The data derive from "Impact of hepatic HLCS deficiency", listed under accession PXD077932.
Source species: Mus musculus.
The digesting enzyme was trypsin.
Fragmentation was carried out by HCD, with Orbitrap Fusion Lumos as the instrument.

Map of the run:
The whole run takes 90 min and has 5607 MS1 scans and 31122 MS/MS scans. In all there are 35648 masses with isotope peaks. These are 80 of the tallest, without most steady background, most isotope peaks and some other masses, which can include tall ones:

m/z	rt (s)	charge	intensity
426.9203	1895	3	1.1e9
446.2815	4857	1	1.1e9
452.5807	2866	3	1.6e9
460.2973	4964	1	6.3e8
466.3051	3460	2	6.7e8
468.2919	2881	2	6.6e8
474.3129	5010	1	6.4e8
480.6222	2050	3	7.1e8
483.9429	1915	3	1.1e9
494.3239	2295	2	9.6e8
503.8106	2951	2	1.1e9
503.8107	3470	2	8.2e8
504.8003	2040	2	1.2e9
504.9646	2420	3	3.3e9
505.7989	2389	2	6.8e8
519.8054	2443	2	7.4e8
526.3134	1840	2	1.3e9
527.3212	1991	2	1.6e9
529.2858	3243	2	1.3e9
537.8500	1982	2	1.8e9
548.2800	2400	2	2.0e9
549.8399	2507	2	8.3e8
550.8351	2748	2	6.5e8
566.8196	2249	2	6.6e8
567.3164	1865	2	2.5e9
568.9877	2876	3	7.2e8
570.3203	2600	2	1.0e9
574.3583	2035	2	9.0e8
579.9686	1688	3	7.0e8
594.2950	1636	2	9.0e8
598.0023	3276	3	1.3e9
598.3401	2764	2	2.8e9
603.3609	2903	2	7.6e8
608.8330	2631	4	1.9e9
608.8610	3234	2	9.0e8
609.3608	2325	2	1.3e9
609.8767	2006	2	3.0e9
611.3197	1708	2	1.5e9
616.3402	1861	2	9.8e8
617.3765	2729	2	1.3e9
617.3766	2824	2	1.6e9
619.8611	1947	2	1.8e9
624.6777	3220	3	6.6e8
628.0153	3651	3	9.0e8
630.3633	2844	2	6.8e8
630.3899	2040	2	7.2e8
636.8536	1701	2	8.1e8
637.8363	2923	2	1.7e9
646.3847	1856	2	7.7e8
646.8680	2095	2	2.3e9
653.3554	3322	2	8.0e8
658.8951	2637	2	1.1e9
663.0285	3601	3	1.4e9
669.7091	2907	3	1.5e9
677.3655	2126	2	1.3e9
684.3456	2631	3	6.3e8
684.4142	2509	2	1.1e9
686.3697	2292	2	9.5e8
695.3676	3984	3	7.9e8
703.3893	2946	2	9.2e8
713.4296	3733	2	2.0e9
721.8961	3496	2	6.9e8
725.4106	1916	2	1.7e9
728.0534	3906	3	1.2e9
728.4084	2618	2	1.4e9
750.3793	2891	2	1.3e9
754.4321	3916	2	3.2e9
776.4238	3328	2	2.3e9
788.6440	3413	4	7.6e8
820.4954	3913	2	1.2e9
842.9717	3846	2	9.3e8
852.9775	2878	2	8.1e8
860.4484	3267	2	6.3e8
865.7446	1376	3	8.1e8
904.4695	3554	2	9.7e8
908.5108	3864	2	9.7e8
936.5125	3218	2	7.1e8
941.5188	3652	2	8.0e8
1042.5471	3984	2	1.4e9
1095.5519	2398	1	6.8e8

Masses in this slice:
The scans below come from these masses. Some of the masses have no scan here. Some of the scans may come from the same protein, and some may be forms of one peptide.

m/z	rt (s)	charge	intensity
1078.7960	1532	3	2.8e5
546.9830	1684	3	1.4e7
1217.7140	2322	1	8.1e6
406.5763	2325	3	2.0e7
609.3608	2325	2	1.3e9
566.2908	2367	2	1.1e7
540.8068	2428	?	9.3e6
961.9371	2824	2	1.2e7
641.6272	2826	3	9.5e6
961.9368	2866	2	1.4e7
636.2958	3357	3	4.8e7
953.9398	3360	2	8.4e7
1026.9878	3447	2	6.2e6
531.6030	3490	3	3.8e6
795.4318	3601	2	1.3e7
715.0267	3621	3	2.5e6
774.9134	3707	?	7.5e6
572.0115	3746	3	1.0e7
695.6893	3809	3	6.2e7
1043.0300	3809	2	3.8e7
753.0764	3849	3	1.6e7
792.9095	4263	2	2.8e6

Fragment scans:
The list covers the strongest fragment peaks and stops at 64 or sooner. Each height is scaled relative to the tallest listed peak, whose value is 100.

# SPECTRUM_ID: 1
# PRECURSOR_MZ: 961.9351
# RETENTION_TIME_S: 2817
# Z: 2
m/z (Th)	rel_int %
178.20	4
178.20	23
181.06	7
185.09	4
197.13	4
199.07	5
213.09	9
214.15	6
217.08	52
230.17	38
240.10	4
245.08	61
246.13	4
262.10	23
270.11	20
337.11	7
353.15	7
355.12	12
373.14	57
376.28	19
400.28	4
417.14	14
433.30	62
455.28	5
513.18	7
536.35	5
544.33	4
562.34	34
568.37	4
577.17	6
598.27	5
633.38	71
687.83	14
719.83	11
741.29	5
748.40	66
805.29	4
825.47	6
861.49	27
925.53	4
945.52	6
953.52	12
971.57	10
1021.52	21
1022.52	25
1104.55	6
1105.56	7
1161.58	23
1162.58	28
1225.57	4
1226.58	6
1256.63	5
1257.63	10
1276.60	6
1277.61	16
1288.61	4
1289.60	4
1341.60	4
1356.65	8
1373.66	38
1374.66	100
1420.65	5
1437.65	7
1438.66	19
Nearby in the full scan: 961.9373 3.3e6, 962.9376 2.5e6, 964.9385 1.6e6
Proposed peptides:
  DEQIPDGM[Oxidation]C[Carbamidomethyl]IDAEGK[TMT6plex], confident, 99%
From: Regucalcin (Rgn, Q64374)
Peak labels: 185.09 is internal PD-CO; 213.09 is internal PD; 217.08 is a2; 230.17 is whole tag; 245.08 is b2; 270.11 is internal PDG; 355.12 is b3-H2O; 373.14 is b3; 376.28 is y1; 417.14 is internal PDGM[Oxidation]; 433.30 is y2; 544.33 is y3-H2O; 562.34 is y3; 577.17 is internal PDGM[Oxidation]C[Carbamidomethyl]; 633.38 is y4; 748.40 is y5; 861.49 is y6; 1021.52 is y7; 1022.52 is y7 iso1; 1104.55 is y8-CH4SO; 1105.56 is y8-CH4SO iso1; 1161.58 is y9-CH4SO; 1162.58 is y9-CH4SO iso1; 1225.57 is y9; 1226.58 is y9 iso1; 1276.60 is y10-CH4SO; 1373.66 is y11-CH4SO; 1437.65 is y11

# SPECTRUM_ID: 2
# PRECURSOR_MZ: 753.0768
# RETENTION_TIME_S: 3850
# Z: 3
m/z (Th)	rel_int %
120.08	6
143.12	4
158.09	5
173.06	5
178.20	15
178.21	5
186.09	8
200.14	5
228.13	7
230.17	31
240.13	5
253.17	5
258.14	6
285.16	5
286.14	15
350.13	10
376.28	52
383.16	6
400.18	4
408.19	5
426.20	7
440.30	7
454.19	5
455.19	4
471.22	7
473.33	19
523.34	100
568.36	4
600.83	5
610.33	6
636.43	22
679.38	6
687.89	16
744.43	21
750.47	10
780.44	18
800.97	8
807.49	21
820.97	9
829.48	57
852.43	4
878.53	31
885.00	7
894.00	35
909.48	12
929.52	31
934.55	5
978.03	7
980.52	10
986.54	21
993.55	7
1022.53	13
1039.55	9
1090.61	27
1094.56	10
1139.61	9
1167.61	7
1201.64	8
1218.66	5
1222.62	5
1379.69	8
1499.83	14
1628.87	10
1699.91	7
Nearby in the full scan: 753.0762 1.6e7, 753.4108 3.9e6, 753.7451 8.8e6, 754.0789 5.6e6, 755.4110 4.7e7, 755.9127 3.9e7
Proposed peptides:
  DGLNAEGLLRQPDAGNIFK[TMT6plex], confident, 99%
From: Regucalcin (Rgn, Q64374)
Peak labels: 120.08 is F immonium; 158.09 is internal NA-CO; 173.06 is b2; 186.09 is internal NA; 200.14 is internal LN-CO; 228.13 is internal LN; 230.17 is whole tag; 258.14 is a3; 285.16 is internal GLN; 286.14 is b3; 376.28 is y1; 383.16 is b4-NH3; 400.18 is b4; 440.30 is internal GLLR; 454.19 is b5-NH3; 455.19 is internal PDAGN; 471.22 is b5; 523.34 is y2; 600.83 is y9-H2O^2; 636.43 is y3; 679.38 is y10-NH3^2; 687.89 is y10^2; 744.43 is y11^2; 750.47 is y4; 800.97 is y12^2; 807.49 is y5; 820.97 is y13-NH3^2; 829.48 is y13^2; 878.53 is y6; 885.00 is y14-H2O^2; 894.00 is y14^2; 929.52 is y15^2; 978.03 is y16-NH3^2; 986.54 is y16^2; 993.55 is y7; 1022.53 is b10-NH3; 1039.55 is b10; 1090.61 is y8; 1139.61 is a11; 1167.61 is b11; 1201.64 is y9-NH3; 1218.66 is y9; 1379.69 is b13

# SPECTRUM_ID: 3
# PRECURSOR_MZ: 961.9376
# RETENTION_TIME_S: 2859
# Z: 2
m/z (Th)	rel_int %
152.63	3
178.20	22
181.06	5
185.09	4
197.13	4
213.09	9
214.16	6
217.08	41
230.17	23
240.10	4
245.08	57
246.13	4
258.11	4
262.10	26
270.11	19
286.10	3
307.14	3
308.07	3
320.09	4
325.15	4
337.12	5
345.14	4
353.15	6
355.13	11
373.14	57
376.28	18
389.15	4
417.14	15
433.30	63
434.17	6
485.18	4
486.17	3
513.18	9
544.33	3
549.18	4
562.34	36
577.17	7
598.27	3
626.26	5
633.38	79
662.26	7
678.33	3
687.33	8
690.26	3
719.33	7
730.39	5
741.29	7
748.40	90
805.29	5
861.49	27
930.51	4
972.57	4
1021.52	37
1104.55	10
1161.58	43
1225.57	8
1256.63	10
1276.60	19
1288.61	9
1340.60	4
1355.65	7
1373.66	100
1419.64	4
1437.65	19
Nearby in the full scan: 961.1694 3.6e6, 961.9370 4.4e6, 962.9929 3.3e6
The same precursor as scan 1. The peaks in common include scan 1's y2, y3, y4, y5, y6, y7, y9 and y11.
Proposed peptides:
  DEQIPDGM[Oxidation]C[Carbamidomethyl]IDAEGK[TMT6plex], confident, 99%
From: Regucalcin (Rgn, Q64374)
Peak labels: 185.09 is internal PD-CO; 213.09 is internal PD; 217.08 is a2; 230.17 is whole tag; 240.10 is internal EQ-H2O; 245.08 is b2; 258.11 is internal EQ; 270.11 is internal PDG; 308.07 is internal M[Oxidation]C[Carbamidomethyl]; 320.09 is internal DGM[Oxidation]; 345.14 is a3; 355.13 is b3-H2O; 373.14 is b3; 376.28 is y1; 389.15 is internal C[Carbamidomethyl]ID; 417.14 is internal PDGM[Oxidation]; 433.30 is y2; 544.33 is y3-H2O; 562.34 is y3; 577.17 is internal PDGM[Oxidation]C[Carbamidomethyl]; 633.38 is y4; 687.33 is y11-CH4SO^2; 690.26 is internal PDGM[Oxidation]C[Carbamidomethyl]I; 719.33 is y11^2; 730.39 is y5-H2O; 748.40 is y5; 861.49 is y6; 1021.52 is y7; 1104.55 is y8-CH4SO; 1161.58 is y9-CH4SO; 1225.57 is y9; 1276.60 is y10-CH4SO; 1340.60 is y10; 1373.66 is y11-CH4SO; 1419.64 is y11-H2O; 1437.65 is y11

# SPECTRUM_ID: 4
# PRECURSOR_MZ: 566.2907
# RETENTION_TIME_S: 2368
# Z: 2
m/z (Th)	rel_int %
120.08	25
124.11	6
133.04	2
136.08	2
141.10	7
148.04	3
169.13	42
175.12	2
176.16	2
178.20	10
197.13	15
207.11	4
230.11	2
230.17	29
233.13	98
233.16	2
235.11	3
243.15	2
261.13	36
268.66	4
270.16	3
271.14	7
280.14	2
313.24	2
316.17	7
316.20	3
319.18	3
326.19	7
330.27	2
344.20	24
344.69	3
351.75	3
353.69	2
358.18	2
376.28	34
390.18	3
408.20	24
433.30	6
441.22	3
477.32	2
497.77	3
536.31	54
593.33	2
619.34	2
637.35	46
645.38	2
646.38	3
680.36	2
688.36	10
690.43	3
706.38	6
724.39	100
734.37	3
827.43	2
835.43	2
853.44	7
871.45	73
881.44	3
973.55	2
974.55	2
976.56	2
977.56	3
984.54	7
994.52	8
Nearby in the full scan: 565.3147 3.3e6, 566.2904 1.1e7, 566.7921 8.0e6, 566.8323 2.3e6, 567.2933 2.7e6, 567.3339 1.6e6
Proposed peptides:
  M[Oxidation]LFSTC[Carbamidomethyl]K[TMT6plex], confident, 99%
From: Peroxisomal carnitine O-octanoyltransferase (Crot, Q9DC50)
Peak labels: 120.08 is F immonium; 133.04 is C(cam) immonium; 197.13 is b2-CH4SO; 207.11 is internal FS-CO; 230.17 is whole tag; 233.13 is a2; 235.11 is internal FS; 261.13 is b2; 344.20 is b3-CH4SO; 353.69 is y4-H2O^2; 376.28 is y1; 390.18 is b3-H2O; 408.20 is b3; 536.31 is y2; 619.34 is y3-H2O; 637.35 is y3; 706.38 is y4-H2O; 724.39 is y4; 853.44 is y5-H2O; 871.45 is y5; 984.54 is y6

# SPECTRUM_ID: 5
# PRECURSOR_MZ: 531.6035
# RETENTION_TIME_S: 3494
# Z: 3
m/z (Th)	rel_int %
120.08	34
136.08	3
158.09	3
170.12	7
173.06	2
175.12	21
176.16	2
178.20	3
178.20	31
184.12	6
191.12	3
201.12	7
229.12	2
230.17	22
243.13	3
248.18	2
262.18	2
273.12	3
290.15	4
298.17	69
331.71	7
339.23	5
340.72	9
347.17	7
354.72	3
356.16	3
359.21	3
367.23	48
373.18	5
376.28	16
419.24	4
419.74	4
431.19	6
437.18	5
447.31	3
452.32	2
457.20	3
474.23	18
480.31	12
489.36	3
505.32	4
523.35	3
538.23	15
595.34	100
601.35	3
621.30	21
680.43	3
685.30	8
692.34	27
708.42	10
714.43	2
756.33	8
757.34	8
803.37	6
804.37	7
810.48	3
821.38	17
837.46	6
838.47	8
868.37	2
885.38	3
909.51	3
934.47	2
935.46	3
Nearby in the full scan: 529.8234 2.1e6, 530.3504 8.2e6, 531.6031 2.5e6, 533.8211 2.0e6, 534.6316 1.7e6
Proposed peptides:
  [TMT6plex]-HLDIEAFTM[Oxidation]DR, confident, 99%
From: Argininosuccinate synthase (Ass1, P16460)
Peak labels: 120.08 is F immonium; 158.09 is y1-NH3; 175.12 is y1; 184.12 is b1^2; 201.12 is internal LD-CO; 229.12 is internal LD; 230.17 is whole tag; 243.13 is internal IE; 273.12 is y2-NH3; 290.15 is y2; 298.17 is b3^2; 339.23 is a1; 354.72 is b4^2; 367.23 is b1; 373.18 is y3-CH4SO; 419.24 is b5^2; 419.74 is b5^2 iso1; 437.18 is y3; 452.32 is a2; 474.23 is y4-CH4SO; 480.31 is b2; 538.23 is y4; 595.34 is b3; 621.30 is y5-CH4SO; 680.43 is a4; 685.30 is y5; 692.34 is y6-CH4SO; 708.42 is b4; 756.33 is y6; 821.38 is y7-CH4SO; 837.46 is b5; 885.38 is y7; 934.47 is y8-CH4SO

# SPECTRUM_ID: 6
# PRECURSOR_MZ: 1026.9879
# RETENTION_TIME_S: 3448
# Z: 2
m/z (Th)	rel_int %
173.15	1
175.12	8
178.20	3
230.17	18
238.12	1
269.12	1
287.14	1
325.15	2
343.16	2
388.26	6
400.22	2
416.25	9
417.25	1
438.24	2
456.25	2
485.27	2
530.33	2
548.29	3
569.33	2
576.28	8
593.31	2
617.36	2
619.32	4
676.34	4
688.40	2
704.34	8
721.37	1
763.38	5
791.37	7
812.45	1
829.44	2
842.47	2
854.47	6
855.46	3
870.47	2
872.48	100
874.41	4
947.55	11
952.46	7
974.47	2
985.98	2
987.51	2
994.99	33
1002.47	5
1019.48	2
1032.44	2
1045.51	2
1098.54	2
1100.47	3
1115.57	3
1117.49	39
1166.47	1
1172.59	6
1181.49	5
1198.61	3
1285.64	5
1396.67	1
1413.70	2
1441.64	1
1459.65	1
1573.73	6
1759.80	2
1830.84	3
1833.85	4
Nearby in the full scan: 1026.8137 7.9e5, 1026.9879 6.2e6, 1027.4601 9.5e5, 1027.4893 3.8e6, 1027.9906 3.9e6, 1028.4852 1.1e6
Proposed peptides:
  [TMT6plex]-WC[Carbamidomethyl]QSM[Oxidation]QDPSASLLER, confident, 99%
From: Peroxisomal carnitine O-octanoyltransferase (Crot, Q9DC50)
Peak labels: 175.12 is y1; 230.17 is whole tag; 287.14 is y2-NH3; 343.16 is internal PSAS; 388.26 is a1; 400.22 is y3-NH3; 416.25 is b1; 417.25 is y3; 456.25 is internal PSASL; 530.33 is y4; 548.29 is a2; 569.33 is internal PSASLL; 576.28 is b2; 617.36 is y5; 676.34 is a3; 688.40 is y6; 704.34 is b3; 763.38 is a4; 791.37 is b4; 854.47 is y8-H2O; 855.46 is y8-NH3; 872.48 is y8; 874.41 is b5-CH4SO; 987.51 is y9; 994.99 is p-CH4SO^2; 1002.47 is b6-CH4SO; 1098.54 is y10-NH3; 1115.57 is y10; 1117.49 is b7-CH4SO; 1181.49 is b7; 1198.61 is y11-CH4SO; 1285.64 is y12-CH4SO; 1413.70 is y13-CH4SO; 1459.65 is b11-CH4SO; 1573.73 is y14-CH4SO

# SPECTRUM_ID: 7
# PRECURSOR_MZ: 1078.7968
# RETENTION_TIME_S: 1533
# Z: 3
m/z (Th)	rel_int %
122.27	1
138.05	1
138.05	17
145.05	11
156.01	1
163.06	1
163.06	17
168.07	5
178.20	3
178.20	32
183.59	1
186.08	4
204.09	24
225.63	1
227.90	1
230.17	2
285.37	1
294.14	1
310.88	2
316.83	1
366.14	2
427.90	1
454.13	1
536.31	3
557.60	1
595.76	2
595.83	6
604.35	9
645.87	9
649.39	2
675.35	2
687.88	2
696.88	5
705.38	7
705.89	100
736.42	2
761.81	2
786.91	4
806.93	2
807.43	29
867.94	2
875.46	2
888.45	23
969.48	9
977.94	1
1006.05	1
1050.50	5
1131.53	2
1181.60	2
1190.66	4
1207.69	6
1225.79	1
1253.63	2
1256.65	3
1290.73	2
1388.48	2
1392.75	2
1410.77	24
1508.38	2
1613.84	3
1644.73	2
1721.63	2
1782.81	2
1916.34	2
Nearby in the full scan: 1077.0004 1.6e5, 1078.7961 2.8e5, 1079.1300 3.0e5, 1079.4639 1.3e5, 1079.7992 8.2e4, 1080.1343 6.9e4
Proposed peptides: none found

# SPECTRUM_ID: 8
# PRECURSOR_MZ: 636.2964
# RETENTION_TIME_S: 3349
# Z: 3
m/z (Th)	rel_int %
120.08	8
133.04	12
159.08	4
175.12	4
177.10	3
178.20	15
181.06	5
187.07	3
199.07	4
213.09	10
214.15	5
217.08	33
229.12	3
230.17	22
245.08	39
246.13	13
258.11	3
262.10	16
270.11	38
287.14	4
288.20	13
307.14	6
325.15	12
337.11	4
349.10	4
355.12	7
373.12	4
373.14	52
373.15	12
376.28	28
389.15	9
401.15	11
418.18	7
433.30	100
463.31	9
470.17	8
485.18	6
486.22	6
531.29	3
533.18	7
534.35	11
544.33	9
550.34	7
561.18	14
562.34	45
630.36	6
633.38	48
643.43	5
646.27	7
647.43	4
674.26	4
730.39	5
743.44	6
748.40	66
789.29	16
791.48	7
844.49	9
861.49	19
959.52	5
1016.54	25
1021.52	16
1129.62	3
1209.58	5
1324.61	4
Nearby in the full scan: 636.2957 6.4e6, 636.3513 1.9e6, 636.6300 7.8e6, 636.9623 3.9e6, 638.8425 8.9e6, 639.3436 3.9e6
Compared with scan 1, the neutral mass is about 15.99 Da lighter. Recurring here: scan 1's b3, y1, y2, y3, y4, y5, y6 and y7. Shifted by that mass: that scan's y9 to 1209.58.
Proposed peptides:
  DEQIPDGMC[Carbamidomethyl]IDAEGK[TMT6plex], confident, 99%
From: Regucalcin (Rgn, Q64374)
Peak labels: 133.04 is C(cam) immonium; 159.08 is internal DA-CO; 187.07 is internal DA; 213.09 is internal PD; 217.08 is a2; 229.12 is internal ID; 230.17 is whole tag; 245.08 is b2; 258.11 is internal EQ; 270.11 is internal PDG; 349.10 is internal GMC[Carbamidomethyl]; 355.12 is b3-H2O; 373.14 is b3; 376.28 is y1; 389.15 is internal C[Carbamidomethyl]ID; 401.15 is internal PDGM; 433.30 is y2; 486.22 is b4; 544.33 is y3-H2O; 561.18 is internal PDGMC[Carbamidomethyl]; 562.34 is y3; 633.38 is y4; 674.26 is internal PDGMC[Carbamidomethyl]I; 730.39 is y5-H2O; 748.40 is y5; 861.49 is y6; 1021.52 is y7; 1209.58 is y9; 1324.61 is y10

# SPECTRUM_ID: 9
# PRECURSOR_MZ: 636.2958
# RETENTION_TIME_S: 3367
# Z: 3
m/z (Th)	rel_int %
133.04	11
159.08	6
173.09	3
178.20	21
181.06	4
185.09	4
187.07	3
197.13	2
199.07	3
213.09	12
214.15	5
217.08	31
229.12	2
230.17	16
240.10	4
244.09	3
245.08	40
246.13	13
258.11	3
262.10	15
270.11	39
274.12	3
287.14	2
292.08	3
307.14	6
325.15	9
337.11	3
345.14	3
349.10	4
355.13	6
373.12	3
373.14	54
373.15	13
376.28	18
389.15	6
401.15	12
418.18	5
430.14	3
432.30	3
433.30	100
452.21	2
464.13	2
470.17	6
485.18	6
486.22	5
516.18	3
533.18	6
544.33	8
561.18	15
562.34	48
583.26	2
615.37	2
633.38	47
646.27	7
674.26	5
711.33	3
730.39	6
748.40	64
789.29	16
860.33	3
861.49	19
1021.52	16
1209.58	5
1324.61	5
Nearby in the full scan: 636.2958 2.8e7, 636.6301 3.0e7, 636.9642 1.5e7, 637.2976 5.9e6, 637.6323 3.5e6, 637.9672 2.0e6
The same precursor as scan 8 and at about the same time. The peaks in common include scan 8's y2, y3, y4, y5, y6, y7, y9 and y10.
Proposed peptides:
  DEQIPDGMC[Carbamidomethyl]IDAEGK[TMT6plex], confident, 99%
From: Regucalcin (Rgn, Q64374)
Peak labels: 133.04 is C(cam) immonium; 159.08 is internal DA-CO; 185.09 is internal PD-CO; 187.07 is internal DA; 213.09 is internal PD; 217.08 is a2; 229.12 is internal ID; 230.17 is whole tag; 240.10 is internal EQ-H2O; 245.08 is b2; 246.13 is internal C[Carbamidomethyl]I-CO; 258.11 is internal EQ; 270.11 is internal PDG; 274.12 is internal C[Carbamidomethyl]I; 292.08 is internal MC[Carbamidomethyl]; 345.14 is a3; 349.10 is internal GMC[Carbamidomethyl]; 355.13 is b3-H2O; 373.14 is b3; 376.28 is y1; 389.15 is internal C[Carbamidomethyl]ID; 401.15 is internal PDGM; 433.30 is y2; 464.13 is internal DGMC[Carbamidomethyl]; 486.22 is b4; 544.33 is y3-H2O; 561.18 is internal PDGMC[Carbamidomethyl]; 562.34 is y3; 615.37 is y4-H2O; 633.38 is y4; 674.26 is internal PDGMC[Carbamidomethyl]I; 711.33 is y11^2; 730.39 is y5-H2O; 748.40 is y5; 861.49 is y6; 1021.52 is y7; 1209.58 is y9; 1324.61 is y10

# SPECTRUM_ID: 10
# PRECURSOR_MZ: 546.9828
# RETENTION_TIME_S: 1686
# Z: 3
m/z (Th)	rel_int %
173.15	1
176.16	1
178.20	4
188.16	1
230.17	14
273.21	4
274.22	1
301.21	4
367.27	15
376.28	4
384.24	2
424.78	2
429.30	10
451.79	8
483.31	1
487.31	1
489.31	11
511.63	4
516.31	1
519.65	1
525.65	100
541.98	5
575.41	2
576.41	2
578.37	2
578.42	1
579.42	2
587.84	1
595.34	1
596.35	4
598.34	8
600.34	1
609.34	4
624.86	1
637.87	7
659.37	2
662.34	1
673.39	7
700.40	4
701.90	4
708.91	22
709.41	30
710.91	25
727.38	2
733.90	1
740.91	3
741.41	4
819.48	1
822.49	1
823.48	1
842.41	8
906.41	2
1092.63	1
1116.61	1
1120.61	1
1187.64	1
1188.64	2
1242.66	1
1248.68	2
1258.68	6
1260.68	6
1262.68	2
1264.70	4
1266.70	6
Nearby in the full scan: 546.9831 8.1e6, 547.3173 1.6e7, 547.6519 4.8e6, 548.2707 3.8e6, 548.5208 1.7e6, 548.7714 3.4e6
Proposed peptides:
  [TMT6plex]-AM[Oxidation]VDEDK[TMT6plex]K[TMT6plex], fairly confident, 90%
From: Regucalcin (Rgn, Q64374)
Peak labels: 230.17 is whole tag; 273.21 is a1; 301.21 is b1; 367.27 is y2^2; 376.28 is y1; 384.24 is b2-CH4SO; 424.78 is y3^2; 483.31 is b3-CH4SO; 489.31 is y4^2; 525.65 is p-CH4SO^3; 587.84 is y6-NH3^2; 596.35 is y6^2; 598.34 is b4-CH4SO; 662.34 is b4; 727.38 is b5-CH4SO; 842.41 is b6-CH4SO; 906.41 is b6; 1092.63 is y5

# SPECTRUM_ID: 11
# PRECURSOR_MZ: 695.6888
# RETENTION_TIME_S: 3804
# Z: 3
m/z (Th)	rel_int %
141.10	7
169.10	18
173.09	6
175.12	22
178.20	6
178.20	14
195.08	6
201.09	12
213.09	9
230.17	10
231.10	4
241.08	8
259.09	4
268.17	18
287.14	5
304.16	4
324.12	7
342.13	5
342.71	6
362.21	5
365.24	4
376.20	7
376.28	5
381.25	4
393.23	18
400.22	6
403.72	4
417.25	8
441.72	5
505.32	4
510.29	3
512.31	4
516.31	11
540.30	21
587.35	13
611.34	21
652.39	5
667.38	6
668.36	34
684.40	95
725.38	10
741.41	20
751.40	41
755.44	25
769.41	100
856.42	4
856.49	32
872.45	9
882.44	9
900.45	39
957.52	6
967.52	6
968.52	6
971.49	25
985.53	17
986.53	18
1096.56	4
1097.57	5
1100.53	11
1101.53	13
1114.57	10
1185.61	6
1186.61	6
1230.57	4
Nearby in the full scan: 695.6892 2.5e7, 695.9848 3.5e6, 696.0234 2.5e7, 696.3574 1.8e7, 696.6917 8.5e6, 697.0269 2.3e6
Proposed peptides:
  [TMT6plex]-YFAGTMAEETAPAVLER, confident, 99%
From: Regucalcin (Rgn, Q64374)
Peak labels: 141.10 is internal AP-CO; 169.10 is internal AP; 173.09 is internal TA; 175.12 is y1; 201.09 is internal AE; 213.09 is internal ET-H2O; 230.17 is whole tag; 231.10 is internal ET; 241.08 is internal EE-H2O; 259.09 is internal EE; 268.17 is internal PAV; 287.14 is y2-NH3; 304.16 is y2; 342.71 is y6^2; 365.24 is a1; 381.25 is internal PAVL; 393.23 is b1; 400.22 is y3-NH3; 417.25 is y3; 510.29 is internal PAVLE; 512.31 is a2; 516.31 is y4; 540.30 is b2; 587.35 is y5; 611.34 is b3; 667.38 is y6-NH3; 668.36 is b4; 684.40 is y6; 741.41 is a5; 751.40 is b5-H2O; 755.44 is y7; 769.41 is b5; 856.49 is y8; 872.45 is a6; 882.44 is b6-H2O; 900.45 is b6; 967.52 is y9-H2O; 968.52 is y9-H2O iso1; 971.49 is b7; 985.53 is y9; 986.53 is y9 iso1; 1096.56 is y10-H2O; 1097.57 is y10-H2O iso1; 1100.53 is b8; 1101.53 is b8 iso1; 1114.57 is y10; 1185.61 is y11; 1186.61 is y11 iso1

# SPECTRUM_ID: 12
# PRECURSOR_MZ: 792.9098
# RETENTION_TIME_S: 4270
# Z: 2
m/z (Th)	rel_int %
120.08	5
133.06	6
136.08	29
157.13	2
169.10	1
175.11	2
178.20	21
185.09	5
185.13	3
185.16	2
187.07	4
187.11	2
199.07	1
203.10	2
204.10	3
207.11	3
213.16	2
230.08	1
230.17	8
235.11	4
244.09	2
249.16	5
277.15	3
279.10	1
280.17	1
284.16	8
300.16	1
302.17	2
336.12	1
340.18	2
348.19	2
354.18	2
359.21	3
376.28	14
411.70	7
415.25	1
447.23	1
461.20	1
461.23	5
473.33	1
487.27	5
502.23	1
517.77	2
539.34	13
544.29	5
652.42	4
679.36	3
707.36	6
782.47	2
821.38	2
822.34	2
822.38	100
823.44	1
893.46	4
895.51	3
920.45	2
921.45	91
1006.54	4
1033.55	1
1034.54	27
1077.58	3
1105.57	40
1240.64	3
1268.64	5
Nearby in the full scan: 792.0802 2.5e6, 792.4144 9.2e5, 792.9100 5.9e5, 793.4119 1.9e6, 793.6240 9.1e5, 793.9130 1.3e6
Proposed peptides:
  [TMT6plex]-EQGYDVIAYLAN, confident, 99%
From: Argininosuccinate synthase (Ass1, P16460)
Peak labels: 133.06 is y1; 136.08 is Y immonium; 157.13 is internal IA-CO; 185.13 is internal IA; 185.16 is internal VI-CO; 187.07 is y2-NH3; 204.10 is y2; 207.11 is internal AY-CO; 213.16 is internal VI; 230.17 is whole tag; 235.11 is internal AY; 249.16 is internal YL-CO; 277.15 is internal YL; 279.10 is internal YD; 300.16 is y3-NH3; 336.12 is internal GYD; 348.19 is internal IAY; 359.21 is b1; 487.27 is b2; 544.29 is b3; 679.36 is a4; 707.36 is b4; 822.38 is b5; 893.46 is a6; 921.45 is b6; 1006.54 is a7; 1034.54 is b7; 1077.58 is a8; 1105.57 is b8; 1240.64 is a9; 1268.64 is b9

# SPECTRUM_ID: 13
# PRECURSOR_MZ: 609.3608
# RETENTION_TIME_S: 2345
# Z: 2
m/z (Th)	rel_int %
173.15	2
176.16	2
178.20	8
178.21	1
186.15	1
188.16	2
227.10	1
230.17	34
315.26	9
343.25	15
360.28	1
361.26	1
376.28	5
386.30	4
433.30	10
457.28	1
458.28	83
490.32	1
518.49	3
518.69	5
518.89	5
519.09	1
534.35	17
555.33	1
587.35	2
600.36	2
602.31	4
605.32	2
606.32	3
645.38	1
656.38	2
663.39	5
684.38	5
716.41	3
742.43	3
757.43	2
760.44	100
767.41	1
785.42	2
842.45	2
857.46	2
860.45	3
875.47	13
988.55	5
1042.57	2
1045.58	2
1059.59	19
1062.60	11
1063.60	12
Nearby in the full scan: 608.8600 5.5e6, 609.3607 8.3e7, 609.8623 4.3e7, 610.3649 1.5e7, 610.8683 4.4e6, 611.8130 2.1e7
Proposed peptides:
  [TMT6plex]-LDPETGK[TMT6plex], confident, 99%
From: Regucalcin (Rgn, Q64374)
Peak labels: 227.10 is internal PE; 230.17 is whole tag; 315.26 is a1; 343.25 is b1; 376.28 is y1; 433.30 is y2; 458.28 is b2; 534.35 is y3; 555.33 is b3; 600.36 is p-H2O^2; 645.38 is y4-H2O; 656.38 is a4; 663.39 is y4; 684.38 is b4; 742.43 is y5-H2O; 757.43 is a5; 760.44 is y5; 767.41 is b5-H2O; 785.42 is b5; 842.45 is b6; 857.46 is y6-H2O; 875.47 is y6

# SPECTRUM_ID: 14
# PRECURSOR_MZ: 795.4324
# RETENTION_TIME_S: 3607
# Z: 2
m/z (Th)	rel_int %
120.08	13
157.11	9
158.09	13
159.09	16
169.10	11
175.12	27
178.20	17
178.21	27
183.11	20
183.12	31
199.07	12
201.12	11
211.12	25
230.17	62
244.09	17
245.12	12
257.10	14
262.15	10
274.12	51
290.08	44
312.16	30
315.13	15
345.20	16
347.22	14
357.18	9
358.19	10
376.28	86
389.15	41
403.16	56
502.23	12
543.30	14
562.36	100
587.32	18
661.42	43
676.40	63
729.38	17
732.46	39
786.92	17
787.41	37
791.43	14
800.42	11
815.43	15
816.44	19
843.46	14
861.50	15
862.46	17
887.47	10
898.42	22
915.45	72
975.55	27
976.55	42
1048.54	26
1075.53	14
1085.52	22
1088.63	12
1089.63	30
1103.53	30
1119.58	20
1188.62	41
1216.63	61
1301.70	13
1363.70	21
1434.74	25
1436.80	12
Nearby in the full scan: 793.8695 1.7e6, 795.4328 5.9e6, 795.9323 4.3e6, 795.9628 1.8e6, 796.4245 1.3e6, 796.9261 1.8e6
Proposed peptides:
  IC[Carbamidomethyl]EVINEAVWK[TMT6plex], confident, 99%
From: Tripeptidyl-peptidase 2 (Tpp2, Q64514)
Peak labels: 159.09 is W immonium; 230.17 is whole tag; 274.12 is b2; 315.13 is internal NEA; 357.18 is internal INE; 376.28 is y1; 389.15 is internal C[Carbamidomethyl]EV; 403.16 is b3; 502.23 is b4; 562.36 is y2; 661.42 is y3; 732.46 is y4; 786.92 is p-NH3^2; 861.50 is y5; 975.55 is y6; 1088.63 is y7

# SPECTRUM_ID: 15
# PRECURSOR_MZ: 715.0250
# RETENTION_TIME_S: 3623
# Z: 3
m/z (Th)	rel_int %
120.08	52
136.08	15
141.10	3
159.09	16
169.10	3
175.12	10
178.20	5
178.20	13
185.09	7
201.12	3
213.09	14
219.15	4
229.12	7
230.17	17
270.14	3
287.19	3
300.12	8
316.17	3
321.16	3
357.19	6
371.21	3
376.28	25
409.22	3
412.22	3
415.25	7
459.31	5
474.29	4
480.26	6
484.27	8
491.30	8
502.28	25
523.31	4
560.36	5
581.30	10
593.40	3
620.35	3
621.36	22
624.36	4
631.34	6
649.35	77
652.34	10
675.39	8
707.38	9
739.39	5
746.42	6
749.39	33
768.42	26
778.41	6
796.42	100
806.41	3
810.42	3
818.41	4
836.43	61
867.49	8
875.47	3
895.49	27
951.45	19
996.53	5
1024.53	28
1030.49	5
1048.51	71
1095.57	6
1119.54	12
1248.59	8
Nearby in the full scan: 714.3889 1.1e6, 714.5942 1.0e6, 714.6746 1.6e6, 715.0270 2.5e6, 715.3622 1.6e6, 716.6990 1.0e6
Proposed peptides:
  [TMT6plex]-GQSFFVEAPDSPATAAYR, confident, 99%
From: Cytosolic Fe-S cluster assembly factor NUBP1 (Nubp1, Q9R060)
Peak labels: 120.08 is F immonium; 136.08 is Y immonium; 141.10 is internal AP-CO; 169.10 is internal AP; 175.12 is y1; 185.09 is internal SP; 201.12 is internal VE-CO; 213.09 is internal PD; 229.12 is internal VE; 230.17 is whole tag; 270.14 is internal PAT; 287.19 is b1; 300.12 is internal PDS; 321.16 is y2-NH3; 409.22 is y3; 412.22 is internal PATAA; 415.25 is b2; 474.29 is a3; 480.26 is y4; 484.27 is b3-H2O; 502.28 is b3; 581.30 is y5; 621.36 is a4; 631.34 is b4-H2O; 649.35 is b4; 652.34 is y6; 749.39 is y7; 768.42 is a5; 778.41 is b5-H2O; 796.42 is b5; 818.41 is y8-H2O; 836.43 is y8; 867.49 is a6; 895.49 is b6; 951.45 is y9; 996.53 is a7; 1024.53 is b7; 1030.49 is y10-H2O; 1048.51 is y10; 1095.57 is b8; 1119.54 is y11; 1248.59 is y12

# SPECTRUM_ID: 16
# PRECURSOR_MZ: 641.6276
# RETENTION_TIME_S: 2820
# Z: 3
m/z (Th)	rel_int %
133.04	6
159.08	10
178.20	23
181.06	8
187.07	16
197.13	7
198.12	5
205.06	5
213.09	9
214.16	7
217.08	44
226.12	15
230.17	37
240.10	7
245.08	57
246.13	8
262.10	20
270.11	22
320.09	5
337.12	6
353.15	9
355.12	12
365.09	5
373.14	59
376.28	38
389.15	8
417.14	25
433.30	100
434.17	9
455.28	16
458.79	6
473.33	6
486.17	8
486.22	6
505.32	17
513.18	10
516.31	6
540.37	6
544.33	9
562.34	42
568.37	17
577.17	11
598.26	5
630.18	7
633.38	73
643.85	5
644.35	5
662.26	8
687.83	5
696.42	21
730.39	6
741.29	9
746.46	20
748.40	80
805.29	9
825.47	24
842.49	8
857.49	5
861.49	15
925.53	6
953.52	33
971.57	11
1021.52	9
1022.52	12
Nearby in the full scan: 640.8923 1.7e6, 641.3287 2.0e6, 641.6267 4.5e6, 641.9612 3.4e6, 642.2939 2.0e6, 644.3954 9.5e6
Same neutral mass as scan 3, at another charge. Recurring here: scan 3's b3, y1, y2, y3, y4, y5, y6 and y7.
Proposed peptides:
  DEQIPDGM[Oxidation]C[Carbamidomethyl]IDAEGK[TMT6plex], fairly confident, 95%
From: Regucalcin (Rgn, Q64374)
Peak labels: 133.04 is C(cam) immonium; 159.08 is internal DA-CO; 187.07 is internal DA; 205.06 is internal GM[Oxidation]; 213.09 is internal PD; 217.08 is a2; 230.17 is whole tag; 245.08 is b2; 270.11 is internal PDG; 320.09 is internal DGM[Oxidation]; 355.12 is b3-H2O; 365.09 is internal GM[Oxidation]C[Carbamidomethyl]; 373.14 is b3; 376.28 is y1; 389.15 is internal C[Carbamidomethyl]ID; 417.14 is internal PDGM[Oxidation]; 433.30 is y2; 486.22 is b4; 544.33 is y3-H2O; 562.34 is y3; 577.17 is internal PDGM[Oxidation]C[Carbamidomethyl]; 633.38 is y4; 730.39 is y5-H2O; 748.40 is y5; 861.49 is y6; 1021.52 is y7; 1022.52 is y7 iso1

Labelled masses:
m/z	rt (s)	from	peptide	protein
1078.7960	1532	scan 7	unlabelled	-
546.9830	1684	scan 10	[TMT6plex]-AM[Oxidation]VDEDK[TMT6plex]K[TMT6plex]	Rgn
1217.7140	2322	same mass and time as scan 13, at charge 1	[TMT6plex]-LDPETGK[TMT6plex]	Rgn
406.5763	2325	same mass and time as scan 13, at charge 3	[TMT6plex]-LDPETGK[TMT6plex]	Rgn
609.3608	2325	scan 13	[TMT6plex]-LDPETGK[TMT6plex]	Rgn
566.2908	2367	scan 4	M[Oxidation]LFSTC[Carbamidomethyl]K[TMT6plex]	Crot
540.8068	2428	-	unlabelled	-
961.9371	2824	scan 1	DEQIPDGM[Oxidation]C[Carbamidomethyl]IDAEGK[TMT6plex]	Rgn
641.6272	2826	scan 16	DEQIPDGM[Oxidation]C[Carbamidomethyl]IDAEGK[TMT6plex]	Rgn
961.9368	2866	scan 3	DEQIPDGM[Oxidation]C[Carbamidomethyl]IDAEGK[TMT6plex]	Rgn
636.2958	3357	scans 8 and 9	DEQIPDGMC[Carbamidomethyl]IDAEGK[TMT6plex]	Rgn
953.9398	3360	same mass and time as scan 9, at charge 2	DEQIPDGMC[Carbamidomethyl]IDAEGK[TMT6plex]	Rgn
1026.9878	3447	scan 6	[TMT6plex]-WC[Carbamidomethyl]QSM[Oxidation]QDPSASLLER	Crot
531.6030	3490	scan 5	[TMT6plex]-HLDIEAFTM[Oxidation]DR	Ass1
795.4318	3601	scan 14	IC[Carbamidomethyl]EVINEAVWK[TMT6plex]	Tpp2
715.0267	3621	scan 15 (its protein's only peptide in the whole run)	[TMT6plex]-GQSFFVEAPDSPATAAYR	Nubp1 (rests on one peptide)
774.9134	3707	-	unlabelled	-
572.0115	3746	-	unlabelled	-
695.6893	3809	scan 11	[TMT6plex]-YFAGTMAEETAPAVLER	Rgn
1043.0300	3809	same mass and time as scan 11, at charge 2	[TMT6plex]-YFAGTMAEETAPAVLER	Rgn
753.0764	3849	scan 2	DGLNAEGLLRQPDAGNIFK[TMT6plex]	Rgn
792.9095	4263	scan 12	[TMT6plex]-EQGYDVIAYLAN	Ass1

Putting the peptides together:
- Scans 1, 2, 3, 8, 9, 10, 11, 13 and 16: 5 peptides of Regucalcin (Rgn, Q64374). These scans cover residues 91-98, 113-129, 199-213, 227-233 and 265-283 of its 299 residues.
- Scans 4 and 6: 2 peptides of Peroxisomal carnitine O-octanoyltransferase (Crot, Q9DC50). These scans cover residues 161-167 and 465-479 of its 612 residues.
- Scans 5 and 12: 2 peptides of Argininosuccinate synthase (Ass1, P16460). These scans cover residues 26-37 and 294-304 of its 412 residues.